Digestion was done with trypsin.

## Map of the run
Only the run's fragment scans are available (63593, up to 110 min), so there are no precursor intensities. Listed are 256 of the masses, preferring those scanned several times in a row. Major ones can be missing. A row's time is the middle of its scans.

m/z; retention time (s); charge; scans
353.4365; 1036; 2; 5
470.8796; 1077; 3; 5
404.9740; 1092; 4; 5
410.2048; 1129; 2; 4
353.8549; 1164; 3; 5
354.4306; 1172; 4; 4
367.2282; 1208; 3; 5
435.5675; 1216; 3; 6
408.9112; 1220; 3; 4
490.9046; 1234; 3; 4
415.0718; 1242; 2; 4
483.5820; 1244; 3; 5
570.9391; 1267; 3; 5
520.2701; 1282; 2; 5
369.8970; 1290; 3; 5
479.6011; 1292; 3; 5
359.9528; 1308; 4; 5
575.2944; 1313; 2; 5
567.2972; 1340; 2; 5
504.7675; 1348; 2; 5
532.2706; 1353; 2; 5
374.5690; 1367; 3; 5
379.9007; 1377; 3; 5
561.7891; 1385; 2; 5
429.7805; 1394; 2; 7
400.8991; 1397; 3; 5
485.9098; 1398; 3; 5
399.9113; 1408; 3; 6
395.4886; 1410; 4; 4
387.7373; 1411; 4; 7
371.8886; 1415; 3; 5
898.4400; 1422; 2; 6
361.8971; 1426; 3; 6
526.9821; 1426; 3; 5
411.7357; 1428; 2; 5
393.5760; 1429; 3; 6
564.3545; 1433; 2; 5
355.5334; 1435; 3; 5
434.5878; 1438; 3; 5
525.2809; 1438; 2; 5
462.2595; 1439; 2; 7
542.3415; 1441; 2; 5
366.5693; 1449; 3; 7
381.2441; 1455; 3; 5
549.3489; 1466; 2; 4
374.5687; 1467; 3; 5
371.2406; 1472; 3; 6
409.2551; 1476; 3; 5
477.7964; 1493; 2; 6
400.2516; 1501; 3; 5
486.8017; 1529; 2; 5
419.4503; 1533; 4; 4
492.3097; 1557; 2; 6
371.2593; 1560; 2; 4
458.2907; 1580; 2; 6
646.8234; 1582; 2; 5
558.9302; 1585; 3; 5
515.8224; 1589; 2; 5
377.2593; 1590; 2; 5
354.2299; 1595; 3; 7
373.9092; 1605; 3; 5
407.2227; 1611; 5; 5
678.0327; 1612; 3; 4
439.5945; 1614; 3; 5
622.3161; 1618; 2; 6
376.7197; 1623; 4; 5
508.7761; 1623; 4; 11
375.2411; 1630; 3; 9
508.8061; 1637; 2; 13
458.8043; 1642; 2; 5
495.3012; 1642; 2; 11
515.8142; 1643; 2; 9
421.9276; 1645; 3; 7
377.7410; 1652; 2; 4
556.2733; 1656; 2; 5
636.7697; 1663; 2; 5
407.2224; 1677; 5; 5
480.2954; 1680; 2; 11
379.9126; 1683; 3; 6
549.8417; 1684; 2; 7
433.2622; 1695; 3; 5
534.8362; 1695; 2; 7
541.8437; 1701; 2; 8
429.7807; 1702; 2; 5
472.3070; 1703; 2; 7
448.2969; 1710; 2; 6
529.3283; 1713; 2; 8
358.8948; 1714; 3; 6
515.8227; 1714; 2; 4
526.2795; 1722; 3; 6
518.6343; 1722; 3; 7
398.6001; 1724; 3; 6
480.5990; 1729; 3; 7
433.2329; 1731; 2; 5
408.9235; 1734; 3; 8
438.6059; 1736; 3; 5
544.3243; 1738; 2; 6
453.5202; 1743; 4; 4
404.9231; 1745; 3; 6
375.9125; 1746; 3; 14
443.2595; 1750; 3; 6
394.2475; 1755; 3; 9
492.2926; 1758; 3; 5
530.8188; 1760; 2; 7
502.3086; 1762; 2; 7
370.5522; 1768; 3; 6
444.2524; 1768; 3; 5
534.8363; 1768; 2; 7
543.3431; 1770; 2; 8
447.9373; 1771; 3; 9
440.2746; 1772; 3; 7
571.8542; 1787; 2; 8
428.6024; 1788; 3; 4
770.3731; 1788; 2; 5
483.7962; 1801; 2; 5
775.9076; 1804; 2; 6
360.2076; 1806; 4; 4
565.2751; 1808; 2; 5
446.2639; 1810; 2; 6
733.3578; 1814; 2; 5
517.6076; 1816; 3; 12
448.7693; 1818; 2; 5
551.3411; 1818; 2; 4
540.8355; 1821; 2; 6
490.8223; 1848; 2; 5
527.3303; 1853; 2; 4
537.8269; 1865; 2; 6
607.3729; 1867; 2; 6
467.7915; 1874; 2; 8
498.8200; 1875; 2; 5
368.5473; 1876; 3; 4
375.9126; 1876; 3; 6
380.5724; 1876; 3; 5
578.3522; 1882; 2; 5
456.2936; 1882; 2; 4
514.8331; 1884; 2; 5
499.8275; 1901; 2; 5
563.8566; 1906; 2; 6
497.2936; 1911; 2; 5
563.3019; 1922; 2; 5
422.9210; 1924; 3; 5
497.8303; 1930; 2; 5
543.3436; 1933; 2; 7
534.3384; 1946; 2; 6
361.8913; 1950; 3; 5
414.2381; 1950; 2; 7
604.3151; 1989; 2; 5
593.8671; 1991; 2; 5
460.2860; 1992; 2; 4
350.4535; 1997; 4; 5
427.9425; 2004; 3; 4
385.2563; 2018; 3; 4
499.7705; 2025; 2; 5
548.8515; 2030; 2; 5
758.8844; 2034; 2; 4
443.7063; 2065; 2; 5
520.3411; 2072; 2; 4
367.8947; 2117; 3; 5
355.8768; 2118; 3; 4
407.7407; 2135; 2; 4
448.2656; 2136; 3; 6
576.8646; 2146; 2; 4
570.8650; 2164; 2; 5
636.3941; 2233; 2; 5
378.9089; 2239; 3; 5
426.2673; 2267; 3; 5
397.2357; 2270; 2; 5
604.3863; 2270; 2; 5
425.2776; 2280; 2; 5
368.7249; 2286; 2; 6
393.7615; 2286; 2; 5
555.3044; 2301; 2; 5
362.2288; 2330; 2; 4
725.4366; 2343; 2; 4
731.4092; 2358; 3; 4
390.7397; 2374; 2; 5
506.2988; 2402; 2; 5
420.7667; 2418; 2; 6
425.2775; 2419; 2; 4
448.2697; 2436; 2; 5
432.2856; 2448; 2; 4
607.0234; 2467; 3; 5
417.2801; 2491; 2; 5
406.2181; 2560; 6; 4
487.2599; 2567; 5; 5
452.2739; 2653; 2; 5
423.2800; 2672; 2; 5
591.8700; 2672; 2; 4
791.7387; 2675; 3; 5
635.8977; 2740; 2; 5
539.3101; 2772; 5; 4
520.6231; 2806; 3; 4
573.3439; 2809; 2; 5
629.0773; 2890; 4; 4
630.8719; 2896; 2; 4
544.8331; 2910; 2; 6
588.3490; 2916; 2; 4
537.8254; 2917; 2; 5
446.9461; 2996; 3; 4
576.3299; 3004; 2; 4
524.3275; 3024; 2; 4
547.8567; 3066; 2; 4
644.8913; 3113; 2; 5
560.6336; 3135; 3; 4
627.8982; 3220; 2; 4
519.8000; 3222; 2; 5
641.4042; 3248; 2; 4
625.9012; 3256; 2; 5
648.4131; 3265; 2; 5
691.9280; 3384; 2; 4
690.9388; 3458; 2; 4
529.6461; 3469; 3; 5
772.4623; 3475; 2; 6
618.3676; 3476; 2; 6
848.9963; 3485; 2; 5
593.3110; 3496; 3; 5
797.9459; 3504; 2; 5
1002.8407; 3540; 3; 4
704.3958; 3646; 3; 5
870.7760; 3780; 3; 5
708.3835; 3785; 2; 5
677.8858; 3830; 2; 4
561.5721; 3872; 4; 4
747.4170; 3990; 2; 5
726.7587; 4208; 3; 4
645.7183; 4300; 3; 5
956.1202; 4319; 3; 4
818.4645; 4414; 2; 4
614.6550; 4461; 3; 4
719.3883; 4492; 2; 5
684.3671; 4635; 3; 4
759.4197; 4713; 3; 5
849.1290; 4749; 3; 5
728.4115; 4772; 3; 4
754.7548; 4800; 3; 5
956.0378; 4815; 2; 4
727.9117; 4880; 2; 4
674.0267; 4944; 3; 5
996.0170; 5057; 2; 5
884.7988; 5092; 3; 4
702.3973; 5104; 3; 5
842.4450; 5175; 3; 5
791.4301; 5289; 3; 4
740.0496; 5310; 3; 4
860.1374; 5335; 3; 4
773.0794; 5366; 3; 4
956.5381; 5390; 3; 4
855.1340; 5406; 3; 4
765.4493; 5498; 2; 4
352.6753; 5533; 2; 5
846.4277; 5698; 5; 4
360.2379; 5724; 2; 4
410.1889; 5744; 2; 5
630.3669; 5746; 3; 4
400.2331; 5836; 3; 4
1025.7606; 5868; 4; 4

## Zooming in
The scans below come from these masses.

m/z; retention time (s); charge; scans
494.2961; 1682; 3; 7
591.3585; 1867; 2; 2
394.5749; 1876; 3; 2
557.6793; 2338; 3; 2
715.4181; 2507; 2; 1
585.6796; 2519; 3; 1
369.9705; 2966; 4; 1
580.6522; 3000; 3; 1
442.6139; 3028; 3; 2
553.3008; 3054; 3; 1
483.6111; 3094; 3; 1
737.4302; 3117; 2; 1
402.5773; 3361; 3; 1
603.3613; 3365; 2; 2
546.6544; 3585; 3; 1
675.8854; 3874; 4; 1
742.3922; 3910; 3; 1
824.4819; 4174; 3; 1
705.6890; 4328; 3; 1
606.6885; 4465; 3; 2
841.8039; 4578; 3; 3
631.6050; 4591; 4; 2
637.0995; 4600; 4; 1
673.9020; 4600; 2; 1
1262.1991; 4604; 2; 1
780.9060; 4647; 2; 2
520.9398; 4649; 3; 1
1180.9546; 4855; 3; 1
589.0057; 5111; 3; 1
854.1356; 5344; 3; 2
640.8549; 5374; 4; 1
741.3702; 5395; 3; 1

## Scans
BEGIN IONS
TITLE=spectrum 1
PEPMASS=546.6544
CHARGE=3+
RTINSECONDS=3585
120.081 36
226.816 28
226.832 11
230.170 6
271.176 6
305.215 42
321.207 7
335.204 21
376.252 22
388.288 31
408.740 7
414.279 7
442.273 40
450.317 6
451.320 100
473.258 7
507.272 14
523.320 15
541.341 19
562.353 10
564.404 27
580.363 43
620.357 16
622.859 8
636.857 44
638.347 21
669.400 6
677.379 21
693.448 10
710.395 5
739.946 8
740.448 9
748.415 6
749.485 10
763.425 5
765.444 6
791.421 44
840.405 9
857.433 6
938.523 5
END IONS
Leading candidate: [TMTpro]-HVQFEIEK[TMTpro] (99%)
Fragment assignments:
451.32,y1
580.36,y2
693.45,y3
442.27,b1
541.34,b2
271.18,b2(2+)
669.40,b3
335.20,b3(2+)
408.74,b4(2+)
473.26,b5(2+)
562.35,y2-18
414.28,a1
120.08,immonium F
305.22,intact tag

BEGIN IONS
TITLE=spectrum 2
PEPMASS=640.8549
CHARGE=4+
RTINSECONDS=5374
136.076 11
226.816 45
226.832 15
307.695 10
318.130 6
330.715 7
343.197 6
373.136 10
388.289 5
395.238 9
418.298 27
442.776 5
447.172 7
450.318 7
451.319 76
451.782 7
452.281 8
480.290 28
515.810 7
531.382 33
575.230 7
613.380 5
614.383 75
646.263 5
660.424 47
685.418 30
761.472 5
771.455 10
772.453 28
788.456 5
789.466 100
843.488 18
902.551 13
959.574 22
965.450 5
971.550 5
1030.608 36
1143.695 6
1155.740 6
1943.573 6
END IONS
Leading candidate: [TMTpro]-LLEELGAITTDEQASAYK[TMTpro] (99%)
Fragment assignments:
451.32,y1
614.38,y2
307.70,y2(2+)
685.42,y3
772.45,y4
843.49,y5
971.55,y6
418.30,b1
531.38,b2
660.42,b3
789.47,b4
902.55,b5
959.57,b6
1030.61,b7
1143.70,b8
771.46,b4-18
761.47,a4
318.13,int(TTD)
343.20,int(GAIT)
373.14,int(DEQ)
447.17,int(TTDE)
136.08,immonium Y

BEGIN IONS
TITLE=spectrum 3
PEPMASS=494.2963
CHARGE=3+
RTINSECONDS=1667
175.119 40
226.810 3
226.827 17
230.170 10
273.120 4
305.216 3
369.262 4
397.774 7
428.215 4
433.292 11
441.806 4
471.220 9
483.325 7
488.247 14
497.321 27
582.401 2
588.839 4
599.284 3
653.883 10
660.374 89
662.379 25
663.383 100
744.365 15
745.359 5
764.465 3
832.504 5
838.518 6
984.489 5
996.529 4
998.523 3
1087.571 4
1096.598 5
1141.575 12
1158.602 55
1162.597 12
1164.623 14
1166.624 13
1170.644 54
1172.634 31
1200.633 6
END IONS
Leading candidate: [TMTpro]-K[TMTpro]GAQPTDR (95%)
Fragment assignments:
175.12,y1
488.25,y4
744.37,y7
369.26,b1(2+)
397.77,b2(2+)
433.29,b3(2+)
497.32,b4(2+)
653.88,b7(2+)
273.12,y2-17
471.22,y4-17
599.28,y5-17
305.22,intact tag

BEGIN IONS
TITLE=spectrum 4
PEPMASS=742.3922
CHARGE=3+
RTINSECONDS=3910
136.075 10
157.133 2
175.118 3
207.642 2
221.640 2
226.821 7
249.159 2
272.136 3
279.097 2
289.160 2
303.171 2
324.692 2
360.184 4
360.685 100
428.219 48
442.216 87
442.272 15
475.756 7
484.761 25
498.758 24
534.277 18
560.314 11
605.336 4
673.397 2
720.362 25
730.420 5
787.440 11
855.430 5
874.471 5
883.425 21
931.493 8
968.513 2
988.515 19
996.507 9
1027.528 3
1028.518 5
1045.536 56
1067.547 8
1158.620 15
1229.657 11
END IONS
Leading candidate: [TMTpro]-HYDYIAIGGGSGGIASINR (99%)
Fragment assignments:
175.12,y1
289.16,y2
560.31,y5
673.40,y6
730.42,y7
787.44,y8
874.47,y9
931.49,y10
988.52,y11
1045.54,y12
1158.62,y13
1229.66,y14
442.27,b1
221.64,b1(2+)
605.34,b2
303.17,b2(2+)
720.36,b3
360.69,b3(2+)
883.43,b4
442.22,b4(2+)
996.51,b5
498.76,b5(2+)
1067.55,b6
534.28,b6(2+)
272.14,y2-17
1027.53,y12-18
1028.52,y12-17
855.43,a4
968.51,a5
279.10,int(YD)
136.08,immonium Y

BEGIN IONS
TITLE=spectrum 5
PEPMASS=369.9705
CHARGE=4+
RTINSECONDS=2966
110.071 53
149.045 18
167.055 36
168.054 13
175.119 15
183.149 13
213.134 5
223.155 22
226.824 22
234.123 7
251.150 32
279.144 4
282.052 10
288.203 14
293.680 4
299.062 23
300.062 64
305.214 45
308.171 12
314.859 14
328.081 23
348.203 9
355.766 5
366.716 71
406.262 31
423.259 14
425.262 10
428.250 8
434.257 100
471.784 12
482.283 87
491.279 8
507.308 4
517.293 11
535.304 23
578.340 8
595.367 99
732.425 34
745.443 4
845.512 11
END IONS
Leading candidate: [TMTpro]-ETPLHLGHLR (99%)
Fragment assignments:
175.12,y1
288.20,y2
425.26,y3
213.13,y3(2+)
482.28,y4
595.37,y5
732.43,y6
366.72,y6(2+)
845.51,y7
423.26,y7(2+)
471.78,y8(2+)
314.86,y8(3+)
434.26,b1
535.30,b2
745.44,b4
578.34,y5-17
517.29,b2-18
406.26,a1
507.31,a2
223.16,int(LH-28)
251.15,int(LH)
308.17,int(HLG)
348.20,int(PLH)
110.07,immonium H
305.21,intact tag

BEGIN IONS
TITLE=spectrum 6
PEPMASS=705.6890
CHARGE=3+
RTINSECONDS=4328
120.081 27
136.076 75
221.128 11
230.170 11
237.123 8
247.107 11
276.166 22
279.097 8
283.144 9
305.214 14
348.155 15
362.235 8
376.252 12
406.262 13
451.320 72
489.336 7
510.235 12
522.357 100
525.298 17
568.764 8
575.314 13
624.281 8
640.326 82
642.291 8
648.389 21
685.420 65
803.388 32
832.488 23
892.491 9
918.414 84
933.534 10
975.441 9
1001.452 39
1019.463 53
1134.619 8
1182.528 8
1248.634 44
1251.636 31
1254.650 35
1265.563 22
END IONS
Leading candidate: [TMTpro]-GYDYDTYTFYAK[TMTpro] (99%)
Fragment assignments:
451.32,y1
522.36,y2
685.42,y3
832.49,y4
933.53,y5
362.24,b1
525.30,b2
640.33,b3
803.39,b4
918.41,b5
1019.46,b6
1182.53,b7
1001.45,b6-18
1265.56,b8-18
279.10,int(YD)
120.08,immonium F
136.08,immonium Y
305.21,intact tag

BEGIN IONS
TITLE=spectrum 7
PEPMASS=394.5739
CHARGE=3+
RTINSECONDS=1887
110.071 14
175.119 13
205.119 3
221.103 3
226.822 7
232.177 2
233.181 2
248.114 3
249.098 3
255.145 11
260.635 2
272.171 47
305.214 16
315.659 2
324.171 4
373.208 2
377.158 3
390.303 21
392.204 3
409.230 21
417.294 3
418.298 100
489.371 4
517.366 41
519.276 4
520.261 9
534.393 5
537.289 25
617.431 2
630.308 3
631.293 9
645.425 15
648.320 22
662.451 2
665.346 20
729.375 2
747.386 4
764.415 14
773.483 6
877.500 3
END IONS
Leading candidate: [TMTpro]-LVQQHPR (99%)
Fragment assignments:
175.12,y1
272.17,y2
409.23,y3
205.12,y3(2+)
537.29,y4
665.35,y5
764.42,y6
418.30,b1
517.37,b2
645.43,b3
773.48,b4
255.15,y2-17
392.20,y3-17
519.28,y4-18
520.26,y4-17
260.64,y4-17(2+)
648.32,y5-17
747.39,y6-17
390.30,a1
489.37,a2
617.43,a3
110.07,immonium H
305.21,intact tag

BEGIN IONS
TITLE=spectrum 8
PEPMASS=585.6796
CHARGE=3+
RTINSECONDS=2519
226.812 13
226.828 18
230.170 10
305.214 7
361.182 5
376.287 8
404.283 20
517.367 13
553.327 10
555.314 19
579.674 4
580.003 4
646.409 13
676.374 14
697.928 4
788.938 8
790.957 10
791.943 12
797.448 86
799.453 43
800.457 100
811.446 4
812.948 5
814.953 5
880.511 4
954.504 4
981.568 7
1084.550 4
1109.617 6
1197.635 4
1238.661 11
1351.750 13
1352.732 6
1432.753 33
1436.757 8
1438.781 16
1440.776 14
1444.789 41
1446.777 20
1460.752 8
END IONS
Leading candidate: [TMTpro]-VIEQTSK[TMTpro]GER (99%)
Fragment assignments:
361.18,y3
880.51,y5
981.57,y6
1109.62,y7
555.31,y7(2+)
1238.66,y8
1351.75,y9
676.37,y9(2+)
404.28,b1
517.37,b2
646.41,b3
697.93,b7(2+)
790.96,b9(2+)
376.29,a1
579.67,precursor-18(3+)
580.00,precursor-17(3+)
305.21,intact tag

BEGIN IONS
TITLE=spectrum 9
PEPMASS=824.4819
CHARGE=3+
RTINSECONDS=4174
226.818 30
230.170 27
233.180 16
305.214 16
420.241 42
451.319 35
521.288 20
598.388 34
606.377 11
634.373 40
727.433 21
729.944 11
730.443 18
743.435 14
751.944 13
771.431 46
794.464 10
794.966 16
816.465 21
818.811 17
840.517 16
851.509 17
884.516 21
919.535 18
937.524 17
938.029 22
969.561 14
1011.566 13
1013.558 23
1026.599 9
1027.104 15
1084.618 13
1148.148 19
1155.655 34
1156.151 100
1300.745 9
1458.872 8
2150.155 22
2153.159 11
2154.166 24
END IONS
Leading candidate: [TMTpro]-DTLHLEGK[TMTpro]ELEFK[TMTpro] (99%)
Fragment assignments:
451.32,y1
598.39,y2
727.43,y3
840.52,y4
969.56,y5
1458.87,y7
729.94,y7(2+)
794.46,y8(2+)
919.54,y10(2+)
1026.60,y12(2+)
420.24,b1
521.29,b2
634.37,b3
771.43,b4
884.52,b5
1013.56,b6
751.94,b8(2+)
816.47,b9(2+)
937.52,b11(2+)
743.44,b8-17(2+)
606.38,a3
818.81,precursor-17(3+)
305.21,intact tag
730.44,y7(2+) iso1
794.97,y8(2+) iso1
938.03,b11(2+) iso1
1027.10,y12(2+) iso1

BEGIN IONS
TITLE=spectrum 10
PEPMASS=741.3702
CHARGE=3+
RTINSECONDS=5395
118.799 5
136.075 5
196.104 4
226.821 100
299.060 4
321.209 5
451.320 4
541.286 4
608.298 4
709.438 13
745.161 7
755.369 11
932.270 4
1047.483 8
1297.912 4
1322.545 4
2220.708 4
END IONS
Leading candidate: [TMTpro]-MGDFYELFYDDAK[TMTpro] (90%)
Fragment assignments:
451.32,y1
608.30,b3
755.37,b4
1047.48,b6
136.08,immonium Y

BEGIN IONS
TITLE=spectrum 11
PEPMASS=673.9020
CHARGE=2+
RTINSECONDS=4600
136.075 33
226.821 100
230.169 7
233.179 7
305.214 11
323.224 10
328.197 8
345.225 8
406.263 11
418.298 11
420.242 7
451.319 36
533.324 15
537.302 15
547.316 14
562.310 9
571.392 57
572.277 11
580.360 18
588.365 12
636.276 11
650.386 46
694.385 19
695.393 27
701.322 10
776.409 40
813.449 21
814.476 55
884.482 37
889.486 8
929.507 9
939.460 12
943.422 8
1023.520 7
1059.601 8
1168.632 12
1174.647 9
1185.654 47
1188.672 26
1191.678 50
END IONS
Leading candidate: [TMTpro]-LDAGDIIGIR (99%)
Fragment assignments:
345.23,y3
571.39,y5
814.48,y8
929.51,y9
418.30,b1
533.32,b2
776.41,b5
889.49,b6
1059.60,b8
328.20,y3-17
305.21,intact tag

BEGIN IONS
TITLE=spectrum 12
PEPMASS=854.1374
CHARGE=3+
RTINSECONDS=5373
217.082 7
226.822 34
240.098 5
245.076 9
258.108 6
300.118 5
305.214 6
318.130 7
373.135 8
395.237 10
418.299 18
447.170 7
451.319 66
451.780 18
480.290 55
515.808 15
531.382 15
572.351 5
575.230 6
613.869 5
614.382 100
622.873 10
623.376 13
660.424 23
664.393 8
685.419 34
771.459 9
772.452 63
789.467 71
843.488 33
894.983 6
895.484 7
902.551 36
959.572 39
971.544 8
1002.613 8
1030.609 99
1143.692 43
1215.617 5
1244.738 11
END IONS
Same neutral mass as scan 2, at another charge and at about the same time. Recurring here: scan 2's b7, b8, y1, y2, y3, y4, y5 and y6.
Leading candidate: [TMTpro]-LLEELGAITTDEQASAYK[TMTpro] (99%)
Fragment assignments:
451.32,y1
614.38,y2
685.42,y3
772.45,y4
843.49,y5
971.54,y6
1215.62,y8
418.30,b1
531.38,b2
660.42,b3
789.47,b4
902.55,b5
959.57,b6
1030.61,b7
1143.69,b8
1244.74,b9
771.46,b4-18
1002.61,a7
217.08,int(TD)
240.10,int(EQ-18)
245.08,int(DE)
258.11,int(EQ)
300.12,int(TTD-18)
318.13,int(TTD)
373.14,int(DEQ)
447.17,int(TTDE)
305.21,intact tag

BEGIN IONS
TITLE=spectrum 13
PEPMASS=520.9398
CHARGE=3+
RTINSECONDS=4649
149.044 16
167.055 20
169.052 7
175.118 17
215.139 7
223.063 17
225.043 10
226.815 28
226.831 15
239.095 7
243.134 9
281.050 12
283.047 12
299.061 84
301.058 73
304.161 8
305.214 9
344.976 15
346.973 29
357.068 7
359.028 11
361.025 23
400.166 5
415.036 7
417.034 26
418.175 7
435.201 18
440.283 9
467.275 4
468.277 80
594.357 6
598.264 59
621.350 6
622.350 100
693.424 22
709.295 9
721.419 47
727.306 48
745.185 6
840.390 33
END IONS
Leading candidate: [TMTpro]-YPGVLEYMER (99%)
Fragment assignments:
175.12,y1
304.16,y2
435.20,y3
598.26,y4
727.31,y5
840.39,y6
468.28,b1
622.35,b3
721.42,b4
418.18,y3-17
709.30,y5-18
440.28,a1
594.36,a3
693.42,a4
215.14,int(LE-28)
243.13,int(LE)
305.21,intact tag

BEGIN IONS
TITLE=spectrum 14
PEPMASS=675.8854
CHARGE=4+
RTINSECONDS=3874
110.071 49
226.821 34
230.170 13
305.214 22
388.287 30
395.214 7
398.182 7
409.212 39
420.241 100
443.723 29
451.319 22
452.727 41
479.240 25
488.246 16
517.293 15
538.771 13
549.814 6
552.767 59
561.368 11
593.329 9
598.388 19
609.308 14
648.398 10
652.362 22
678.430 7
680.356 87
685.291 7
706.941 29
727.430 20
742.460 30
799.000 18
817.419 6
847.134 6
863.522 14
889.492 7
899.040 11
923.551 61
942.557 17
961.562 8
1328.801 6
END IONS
Leading candidate: [TMTpro]-DPYHSAELAGK[TMTpro]PVEFK[TMTpro] (99%)
Fragment assignments:
451.32,y1
598.39,y2
727.43,y3
923.55,y5
678.43,y6(2+)
706.94,y7(2+)
742.46,y8(2+)
799.00,y9(2+)
863.52,y10(2+)
899.04,y11(2+)
942.56,y12(2+)
420.24,b1
517.29,b2
680.36,b3
817.42,b4
409.21,b4(2+)
452.73,b5(2+)
488.25,b6(2+)
552.77,b7(2+)
609.31,b8(2+)
889.49,b11(2+)
593.33,b11(3+)
443.72,b5-18(2+)
479.24,b6-18(2+)
652.36,a3
398.18,int(PYH)
561.37,int(AGK[TMTpro])
685.29,int(PYHSAE)
110.07,immonium H
305.21,intact tag

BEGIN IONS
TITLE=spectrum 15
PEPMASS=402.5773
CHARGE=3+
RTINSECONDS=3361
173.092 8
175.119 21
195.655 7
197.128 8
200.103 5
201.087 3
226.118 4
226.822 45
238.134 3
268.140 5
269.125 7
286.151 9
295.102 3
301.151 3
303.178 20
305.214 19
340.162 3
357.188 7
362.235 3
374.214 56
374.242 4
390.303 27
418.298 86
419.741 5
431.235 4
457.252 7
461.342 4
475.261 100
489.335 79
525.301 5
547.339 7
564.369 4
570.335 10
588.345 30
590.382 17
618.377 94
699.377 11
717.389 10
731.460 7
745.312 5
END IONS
Leading candidate: [TMTpro]-IAELTAQR (99%)
Fragment assignments:
175.12,y1
303.18,y2
374.21,y3
475.26,y4
238.13,y4(2+)
588.35,y5
717.39,y6
418.30,b1
489.34,b2
618.38,b3
731.46,b4
286.15,y2-17
357.19,y3-17
457.25,y4-18
570.34,y5-18
699.38,y6-18
390.30,a1
461.34,a2
590.38,a3
173.09,int(TA)
200.10,int(AQ)
201.09,int(AE)
301.15,int(TAQ)
305.21,intact tag

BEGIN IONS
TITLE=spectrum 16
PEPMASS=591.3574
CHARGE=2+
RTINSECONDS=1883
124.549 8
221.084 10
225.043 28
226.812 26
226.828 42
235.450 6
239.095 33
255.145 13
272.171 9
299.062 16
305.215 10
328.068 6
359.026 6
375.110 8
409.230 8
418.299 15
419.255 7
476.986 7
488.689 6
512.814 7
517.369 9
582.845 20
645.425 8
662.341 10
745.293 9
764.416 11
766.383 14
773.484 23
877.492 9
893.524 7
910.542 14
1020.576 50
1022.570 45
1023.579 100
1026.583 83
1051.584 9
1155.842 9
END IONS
Same neutral mass as scan 7, at another charge and at about the same time. Recurring here: scan 7's b1, b2, b3, b4, y2, y3 and y6.
Leading candidate: [TMTpro]-LVQQHPR (99%)
Fragment assignments:
272.17,y2
409.23,y3
764.42,y6
418.30,b1
517.37,b2
645.43,b3
773.48,b4
910.54,b5
255.15,y2-17
893.52,b5-17
582.85,precursor-17(2+)
305.22,intact tag

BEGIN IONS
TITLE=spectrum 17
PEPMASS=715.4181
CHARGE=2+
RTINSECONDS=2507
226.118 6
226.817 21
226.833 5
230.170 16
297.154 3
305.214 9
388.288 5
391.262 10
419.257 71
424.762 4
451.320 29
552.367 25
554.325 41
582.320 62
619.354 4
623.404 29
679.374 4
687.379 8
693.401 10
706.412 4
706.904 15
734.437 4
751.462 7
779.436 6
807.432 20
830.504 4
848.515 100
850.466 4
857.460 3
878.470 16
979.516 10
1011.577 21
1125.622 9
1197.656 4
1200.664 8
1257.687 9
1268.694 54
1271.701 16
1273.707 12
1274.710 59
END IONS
Leading candidate: [TMTpro]-NYPQATK[TMTpro] (99%)
Fragment assignments:
451.32,y1
552.37,y2
623.40,y3
751.46,y4
848.52,y5
424.76,y5(2+)
1011.58,y6
419.26,b1
582.32,b2
679.37,b3
807.43,b4
878.47,b5
979.52,b6
734.44,y4-17
830.50,y5-18
391.26,a1
554.33,a2
779.44,a4
706.41,precursor-18(2+)
706.90,precursor-17(2+)
226.12,int(PQ)
297.15,int(PQA)
305.21,intact tag

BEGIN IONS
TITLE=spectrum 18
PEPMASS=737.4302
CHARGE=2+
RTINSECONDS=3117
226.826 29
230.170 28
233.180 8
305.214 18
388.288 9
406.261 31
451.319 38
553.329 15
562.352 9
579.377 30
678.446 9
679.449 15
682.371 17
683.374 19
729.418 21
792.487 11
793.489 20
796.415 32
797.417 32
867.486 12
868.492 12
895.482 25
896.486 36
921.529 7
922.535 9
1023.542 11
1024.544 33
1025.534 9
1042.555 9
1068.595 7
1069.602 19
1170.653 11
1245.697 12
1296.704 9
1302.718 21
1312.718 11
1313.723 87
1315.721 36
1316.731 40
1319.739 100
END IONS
Leading candidate: [TMTpro]-TFENVQK[TMTpro] (99%)
Fragment assignments:
451.32,y1
579.38,y2
678.45,y3
792.49,y4
921.53,y5
1068.60,y6
406.26,b1
553.33,b2
682.37,b3
796.42,b4
895.48,b5
1023.54,b6
562.35,y2-17
867.49,a5
305.21,intact tag
797.42,b4 iso1
868.49,a5 iso1

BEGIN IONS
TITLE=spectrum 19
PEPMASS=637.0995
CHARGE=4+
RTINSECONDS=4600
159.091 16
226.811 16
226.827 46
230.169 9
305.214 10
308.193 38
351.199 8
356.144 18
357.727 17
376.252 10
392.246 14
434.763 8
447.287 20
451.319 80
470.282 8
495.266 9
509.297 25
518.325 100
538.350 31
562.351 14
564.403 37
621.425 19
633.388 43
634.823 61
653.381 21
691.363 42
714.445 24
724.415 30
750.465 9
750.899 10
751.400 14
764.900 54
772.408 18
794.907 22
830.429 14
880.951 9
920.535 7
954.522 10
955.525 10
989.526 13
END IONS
Leading candidate: [TMTpro]-AAAPVATASSDIFPPVADSK[TMTpro] + a sodium ion in place of a proton (+21.982 Da) (site open) (90%)
Fragment assignments:
451.32,y1
538.35,y2
653.38,y3
724.42,y4
920.54,y6
509.30,y7(2+)
751.40,y11(2+)
794.91,y12(2+)
830.43,y13(2+)
880.95,y14(2+)
376.25,b1
447.29,b2
518.33,b3
714.45,b5
305.21,intact tag

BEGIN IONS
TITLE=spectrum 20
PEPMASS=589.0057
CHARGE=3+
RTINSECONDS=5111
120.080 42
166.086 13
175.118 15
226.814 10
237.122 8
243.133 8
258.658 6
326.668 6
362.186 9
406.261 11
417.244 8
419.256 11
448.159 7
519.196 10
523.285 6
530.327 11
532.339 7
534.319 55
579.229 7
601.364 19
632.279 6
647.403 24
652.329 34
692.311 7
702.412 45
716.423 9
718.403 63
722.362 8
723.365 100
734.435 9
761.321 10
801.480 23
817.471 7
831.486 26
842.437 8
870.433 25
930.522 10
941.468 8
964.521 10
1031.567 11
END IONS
Leading candidate: [TMTpro]-TQLSTEVTALLER (99%)
Fragment assignments:
175.12,y1
417.24,y3
530.33,y4
601.36,y5
702.41,y6
801.48,y7
930.52,y8
1031.57,y9
406.26,b1
534.32,b2
647.40,b3
734.44,b4
964.52,b6
716.42,b4-18
817.47,b5-18

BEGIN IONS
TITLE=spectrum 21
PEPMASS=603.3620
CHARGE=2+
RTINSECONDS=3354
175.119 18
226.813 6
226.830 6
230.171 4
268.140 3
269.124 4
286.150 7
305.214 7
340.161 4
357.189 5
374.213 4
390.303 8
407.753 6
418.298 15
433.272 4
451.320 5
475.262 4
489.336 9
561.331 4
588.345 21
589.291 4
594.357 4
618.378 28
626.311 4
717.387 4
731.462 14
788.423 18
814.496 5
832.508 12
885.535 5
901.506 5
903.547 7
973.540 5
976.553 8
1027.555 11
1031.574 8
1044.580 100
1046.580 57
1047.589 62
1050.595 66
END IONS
Same neutral mass as scan 15, in a different charge state and at about the same time. Recurring here: that scan's b2, b3, b4, y1, y3, y4, y5 and y6.
Leading candidate: [TMTpro]-IAELTAQR (99%)
Fragment assignments:
175.12,y1
374.21,y3
475.26,y4
588.35,y5
717.39,y6
788.42,y7
418.30,b1
489.34,b2
618.38,b3
731.46,b4
832.51,b5
903.55,b6
286.15,y2-17
357.19,y3-17
814.50,b5-18
885.54,b6-18
390.30,a1
594.36,precursor-18(2+)
305.21,intact tag

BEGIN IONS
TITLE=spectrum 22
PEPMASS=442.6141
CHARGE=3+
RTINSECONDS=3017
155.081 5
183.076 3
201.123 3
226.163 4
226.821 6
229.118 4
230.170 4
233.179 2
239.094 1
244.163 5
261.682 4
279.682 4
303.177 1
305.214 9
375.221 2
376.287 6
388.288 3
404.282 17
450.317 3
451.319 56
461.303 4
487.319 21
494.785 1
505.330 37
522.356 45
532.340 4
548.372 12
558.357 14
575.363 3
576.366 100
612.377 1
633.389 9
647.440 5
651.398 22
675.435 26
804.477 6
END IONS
Leading candidate: [TMTpro]-VTAVEAK[TMTpro] (95%)
Fragment assignments:
451.32,y1
226.16,y1(2+)
522.36,y2
261.68,y2(2+)
651.40,y3
404.28,b1
505.33,b2
576.37,b3
675.44,b4
804.48,b5
633.39,y3-18
487.32,b2-18
558.36,b3-18
376.29,a1
548.37,a3
647.44,a4
201.12,int(VE-28)
229.12,int(VE)
305.21,intact tag

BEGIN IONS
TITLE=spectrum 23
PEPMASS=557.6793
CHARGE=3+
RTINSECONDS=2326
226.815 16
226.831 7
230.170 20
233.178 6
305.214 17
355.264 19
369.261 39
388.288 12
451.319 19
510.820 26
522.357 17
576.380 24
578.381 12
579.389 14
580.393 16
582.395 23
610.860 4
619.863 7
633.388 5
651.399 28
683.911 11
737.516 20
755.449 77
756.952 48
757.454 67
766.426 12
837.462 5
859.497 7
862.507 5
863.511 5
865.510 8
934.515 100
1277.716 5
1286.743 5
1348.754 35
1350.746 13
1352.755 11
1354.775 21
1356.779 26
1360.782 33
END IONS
Leading candidate: [TMTpro]-K[TMTpro]PADEAK[TMTpro] (99%)
Fragment assignments:
451.32,y1
522.36,y2
651.40,y3
766.43,y4
837.46,y5
934.52,y6
737.52,b1
369.26,b1(2+)
510.82,b4(2+)
610.86,b6(2+)
633.39,y3-18
305.21,intact tag

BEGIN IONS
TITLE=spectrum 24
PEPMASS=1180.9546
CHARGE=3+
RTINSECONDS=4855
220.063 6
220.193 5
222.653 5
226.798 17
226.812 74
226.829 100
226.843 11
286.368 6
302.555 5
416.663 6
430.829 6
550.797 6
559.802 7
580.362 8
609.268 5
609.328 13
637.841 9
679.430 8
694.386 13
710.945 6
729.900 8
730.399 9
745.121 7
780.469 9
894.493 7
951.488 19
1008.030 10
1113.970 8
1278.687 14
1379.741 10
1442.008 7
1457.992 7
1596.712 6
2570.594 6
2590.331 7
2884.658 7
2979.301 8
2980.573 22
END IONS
Leading candidate: [TMTpro]-NSGFIASHVGLAGGAEEIFTPEGNTTVEK[TMTpro] (90%)
Fragment assignments:
580.36,y2
679.43,y3
780.47,y4
1278.69,y9
1379.74,y10
894.49,b6
559.80,b8(2+)
609.33,b9(2+)
637.84,b10(2+)
694.39,b11(2+)
729.90,b12(2+)
951.49,b17(2+)
1008.03,b18(2+)
550.80,b8-18(2+)
730.40,b12(2+) iso1

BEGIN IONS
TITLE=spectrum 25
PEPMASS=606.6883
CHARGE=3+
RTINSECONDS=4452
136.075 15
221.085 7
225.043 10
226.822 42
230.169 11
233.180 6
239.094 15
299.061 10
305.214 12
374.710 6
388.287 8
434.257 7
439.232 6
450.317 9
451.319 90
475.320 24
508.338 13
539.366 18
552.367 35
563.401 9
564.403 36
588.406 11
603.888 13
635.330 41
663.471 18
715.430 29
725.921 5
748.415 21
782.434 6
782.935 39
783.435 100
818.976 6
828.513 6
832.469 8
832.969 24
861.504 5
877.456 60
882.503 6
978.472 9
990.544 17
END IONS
Leading candidate: [TMTpro]-ESNLELLYTK[TMTpro] (99%)
Fragment assignments:
451.32,y1
552.37,y2
715.43,y3
828.51,y4
434.26,b1
635.33,b3
748.42,b4
877.46,b5
990.54,b6
136.08,immonium Y
305.21,intact tag

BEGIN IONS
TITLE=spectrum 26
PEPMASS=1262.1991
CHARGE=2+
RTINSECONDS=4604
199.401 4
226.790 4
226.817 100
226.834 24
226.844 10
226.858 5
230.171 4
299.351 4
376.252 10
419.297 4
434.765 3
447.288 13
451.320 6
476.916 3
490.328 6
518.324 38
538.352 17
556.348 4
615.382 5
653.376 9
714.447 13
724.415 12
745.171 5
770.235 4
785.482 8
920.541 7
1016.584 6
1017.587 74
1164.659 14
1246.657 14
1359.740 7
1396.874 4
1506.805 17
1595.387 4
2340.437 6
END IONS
Against scan 19, this peptide measures about 21.99 Da lighter. Shared peaks include scan 19's b2, b3, b5, y1, y2, y3, y4 and y6.
Leading candidate: [TMTpro]-AAAPVATASSDIFPPVADSK[TMTpro] (99%)
Fragment assignments:
451.32,y1
538.35,y2
653.38,y3
724.42,y4
920.54,y6
1017.59,y7
1164.66,y8
376.25,b1
447.29,b2
518.32,b3
615.38,b4
714.45,b5
785.48,b6
1246.66,b11
1359.74,b12
1506.81,b13
419.30,a2
490.33,a3

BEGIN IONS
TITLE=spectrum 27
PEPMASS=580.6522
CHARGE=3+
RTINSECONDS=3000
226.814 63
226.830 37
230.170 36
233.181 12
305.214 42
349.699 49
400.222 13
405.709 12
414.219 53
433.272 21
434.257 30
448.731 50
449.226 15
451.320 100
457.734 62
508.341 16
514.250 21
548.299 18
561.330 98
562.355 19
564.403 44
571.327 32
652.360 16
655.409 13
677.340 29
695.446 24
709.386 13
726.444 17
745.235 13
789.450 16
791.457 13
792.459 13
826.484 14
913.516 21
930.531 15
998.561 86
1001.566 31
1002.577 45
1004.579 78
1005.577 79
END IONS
Leading candidate: [TMTpro]-GAQHESMMLK[TMTpro] (99%)
Fragment assignments:
451.32,y1
564.40,y2
695.45,y3
826.48,y4
913.52,y5
433.27,b2
561.33,b3
349.70,b4(2+)
414.22,b5(2+)
457.73,b6(2+)
405.71,b5-17(2+)
448.73,b6-18(2+)
449.23,b6-17(2+)
514.25,b7-18(2+)
305.21,intact tag

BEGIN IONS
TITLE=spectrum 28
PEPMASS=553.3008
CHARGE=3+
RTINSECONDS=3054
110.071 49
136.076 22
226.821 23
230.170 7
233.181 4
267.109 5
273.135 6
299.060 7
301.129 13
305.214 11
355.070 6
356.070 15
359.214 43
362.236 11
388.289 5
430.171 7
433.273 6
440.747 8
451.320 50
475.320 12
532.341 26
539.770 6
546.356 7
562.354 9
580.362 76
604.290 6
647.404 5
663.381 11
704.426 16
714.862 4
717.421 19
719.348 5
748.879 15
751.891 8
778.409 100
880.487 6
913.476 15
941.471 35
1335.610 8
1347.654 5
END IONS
Leading candidate: [TMTpro]-GLGMDYHEK[TMTpro] (99%)
Fragment assignments:
451.32,y1
580.36,y2
717.42,y3
359.21,y3(2+)
880.49,y4
440.75,y4(2+)
362.24,b1
475.32,b2
532.34,b3
663.38,b4
778.41,b5
941.47,b6
539.77,b7(2+)
604.29,b8(2+)
562.35,y2-18
913.48,a6
267.11,int(HE)
273.14,int(YH-28)
301.13,int(YH)
430.17,int(YHE)
110.07,immonium H
136.08,immonium Y
305.21,intact tag

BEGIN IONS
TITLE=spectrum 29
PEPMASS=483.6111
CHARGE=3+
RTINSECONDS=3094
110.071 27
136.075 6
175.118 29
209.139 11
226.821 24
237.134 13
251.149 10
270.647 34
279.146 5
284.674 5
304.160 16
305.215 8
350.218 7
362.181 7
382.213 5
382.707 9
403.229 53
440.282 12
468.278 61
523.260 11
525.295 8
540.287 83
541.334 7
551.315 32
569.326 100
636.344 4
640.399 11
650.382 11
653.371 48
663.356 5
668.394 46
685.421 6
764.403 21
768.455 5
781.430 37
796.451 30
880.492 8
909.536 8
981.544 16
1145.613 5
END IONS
Leading candidate: [TMTpro]-YTVQLHVER (99%)
Fragment assignments:
175.12,y1
304.16,y2
403.23,y3
540.29,y4
270.65,y4(2+)
653.37,y5
781.43,y6
880.49,y7
981.54,y8
468.28,b1
569.33,b2
668.39,b3
796.45,b4
909.54,b5
523.26,y4-17
636.34,y5-17
764.40,y6-17
382.21,y6-18(2+)
382.71,y6-17(2+)
551.32,b2-18
650.38,b3-18
440.28,a1
541.33,a2
640.40,a3
768.46,a4
209.14,int(HV-28)
237.13,int(HV)
251.15,int(LH)
350.22,int(LHV)
110.07,immonium H
136.08,immonium Y
305.22,intact tag

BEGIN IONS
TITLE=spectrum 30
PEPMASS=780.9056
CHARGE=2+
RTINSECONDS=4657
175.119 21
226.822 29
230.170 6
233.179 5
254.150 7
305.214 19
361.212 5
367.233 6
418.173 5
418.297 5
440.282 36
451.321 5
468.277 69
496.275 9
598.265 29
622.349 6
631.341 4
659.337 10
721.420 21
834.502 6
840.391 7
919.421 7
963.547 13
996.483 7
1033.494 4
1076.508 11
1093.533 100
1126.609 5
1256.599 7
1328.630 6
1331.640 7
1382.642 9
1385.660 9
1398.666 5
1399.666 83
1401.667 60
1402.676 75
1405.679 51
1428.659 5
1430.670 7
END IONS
The same neutral mass as scan 13, in a different charge state and at about the same time. Recurring here: scan 13's b1, b3, b4, y1, y4 and y6.
Leading candidate: [TMTpro]-YPGVLEYMER (99%)
Fragment assignments:
175.12,y1
598.27,y4
840.39,y6
996.48,y8
1093.53,y9
468.28,b1
622.35,b3
721.42,b4
834.50,b5
963.55,b6
1126.61,b7
418.17,y3-17
1076.51,y9-17
440.28,a1
254.15,int(PGV)
367.23,int(PGVL)
496.28,int(PGVLE)
659.34,int(PGVLEY)
305.21,intact tag

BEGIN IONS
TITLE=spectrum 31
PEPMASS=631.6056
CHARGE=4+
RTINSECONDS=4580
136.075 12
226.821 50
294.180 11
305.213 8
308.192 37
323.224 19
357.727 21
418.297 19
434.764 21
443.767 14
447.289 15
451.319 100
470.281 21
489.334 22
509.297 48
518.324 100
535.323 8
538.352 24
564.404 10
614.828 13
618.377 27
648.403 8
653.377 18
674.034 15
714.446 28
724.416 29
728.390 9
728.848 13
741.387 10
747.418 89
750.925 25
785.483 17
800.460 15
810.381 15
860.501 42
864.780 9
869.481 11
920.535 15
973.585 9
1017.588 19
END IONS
Same neutral mass as scan 26, in a different charge state and at about the same time. Recurring here: scan 26's b5, b6, y1, y2, y3, y4, y6 and y7.
Leading candidate: [TMTpro]-AAAPVATASSDIFPPVADSK[TMTpro] (99%)
Fragment assignments:
451.32,y1
538.35,y2
653.38,y3
724.42,y4
920.54,y6
1017.59,y7
509.30,y7(2+)
447.29,b2
518.32,b3
714.45,b5
785.48,b6
294.18,int(PPV)
305.21,intact tag

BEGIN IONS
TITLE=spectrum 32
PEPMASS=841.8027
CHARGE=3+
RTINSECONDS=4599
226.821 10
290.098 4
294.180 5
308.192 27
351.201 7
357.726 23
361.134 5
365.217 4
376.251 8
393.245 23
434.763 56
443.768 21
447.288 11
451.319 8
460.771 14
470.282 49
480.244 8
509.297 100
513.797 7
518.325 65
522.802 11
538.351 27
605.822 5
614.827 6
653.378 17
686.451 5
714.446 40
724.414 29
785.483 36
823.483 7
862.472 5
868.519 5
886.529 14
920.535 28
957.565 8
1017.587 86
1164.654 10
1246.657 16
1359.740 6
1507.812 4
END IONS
Same neutral mass as scan 26, in a different charge state and at about the same time. Shared peaks include that scan's b12, y1, y2, y3, y4, y6, y7 and y8.
Leading candidate: [TMTpro]-AAAPVATASSDIFPPVADSK[TMTpro] (99%)
Fragment assignments:
451.32,y1
538.35,y2
653.38,y3
724.41,y4
823.48,y5
920.54,y6
460.77,y6(2+)
1017.59,y7
509.30,y7(2+)
1164.65,y8
376.25,b1
447.29,b2
518.33,b3
714.45,b5
785.48,b6
886.53,b7
957.57,b8
1246.66,b11
1359.74,b12
868.52,b7-18
686.45,a5
290.10,int(SSD)
294.18,int(PPV)
361.13,int(ASSD)
365.22,int(PPVA)
480.24,int(PPVAD)

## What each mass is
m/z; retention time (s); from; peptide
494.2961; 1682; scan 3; [TMTpro]-K[TMTpro]GAQPTDR
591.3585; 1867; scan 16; [TMTpro]-LVQQHPR
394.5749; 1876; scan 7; [TMTpro]-LVQQHPR
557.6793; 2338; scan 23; [TMTpro]-K[TMTpro]PADEAK[TMTpro]
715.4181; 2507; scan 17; [TMTpro]-NYPQATK[TMTpro]
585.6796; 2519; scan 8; [TMTpro]-VIEQTSK[TMTpro]GER
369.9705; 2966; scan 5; [TMTpro]-ETPLHLGHLR
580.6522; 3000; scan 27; [TMTpro]-GAQHESMMLK[TMTpro]
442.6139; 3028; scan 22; [TMTpro]-VTAVEAK[TMTpro]
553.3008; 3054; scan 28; [TMTpro]-GLGMDYHEK[TMTpro]
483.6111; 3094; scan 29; [TMTpro]-YTVQLHVER
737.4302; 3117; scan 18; [TMTpro]-TFENVQK[TMTpro]
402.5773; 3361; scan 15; [TMTpro]-IAELTAQR
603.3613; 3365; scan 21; [TMTpro]-IAELTAQR
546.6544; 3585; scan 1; [TMTpro]-HVQFEIEK[TMTpro]
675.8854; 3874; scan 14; [TMTpro]-DPYHSAELAGK[TMTpro]PVEFK[TMTpro]
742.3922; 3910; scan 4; [TMTpro]-HYDYIAIGGGSGGIASINR
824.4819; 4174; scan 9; [TMTpro]-DTLHLEGK[TMTpro]ELEFK[TMTpro]
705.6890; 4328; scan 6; [TMTpro]-GYDYDTYTFYAK[TMTpro]
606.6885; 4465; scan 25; [TMTpro]-ESNLELLYTK[TMTpro]
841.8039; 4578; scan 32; [TMTpro]-AAAPVATASSDIFPPVADSK[TMTpro]
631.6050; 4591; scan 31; [TMTpro]-AAAPVATASSDIFPPVADSK[TMTpro]
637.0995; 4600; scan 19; [TMTpro]-AAAPVATASSDIFPPVADSK[TMTpro] with a sodium ion in place of a proton (+21.982 Da) (unlocalised)
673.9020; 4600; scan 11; [TMTpro]-LDAGDIIGIR
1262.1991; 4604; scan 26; [TMTpro]-AAAPVATASSDIFPPVADSK[TMTpro]
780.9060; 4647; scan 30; [TMTpro]-YPGVLEYMER
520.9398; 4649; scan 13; [TMTpro]-YPGVLEYMER
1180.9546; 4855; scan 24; [TMTpro]-NSGFIASHVGLAGGAEEIFTPEGNTTVEK[TMTpro]
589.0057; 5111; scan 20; [TMTpro]-TQLSTEVTALLER
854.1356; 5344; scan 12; [TMTpro]-LLEELGAITTDEQASAYK[TMTpro]
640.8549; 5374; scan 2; [TMTpro]-LLEELGAITTDEQASAYK[TMTpro]
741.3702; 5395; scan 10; [TMTpro]-MGDFYELFYDDAK[TMTpro]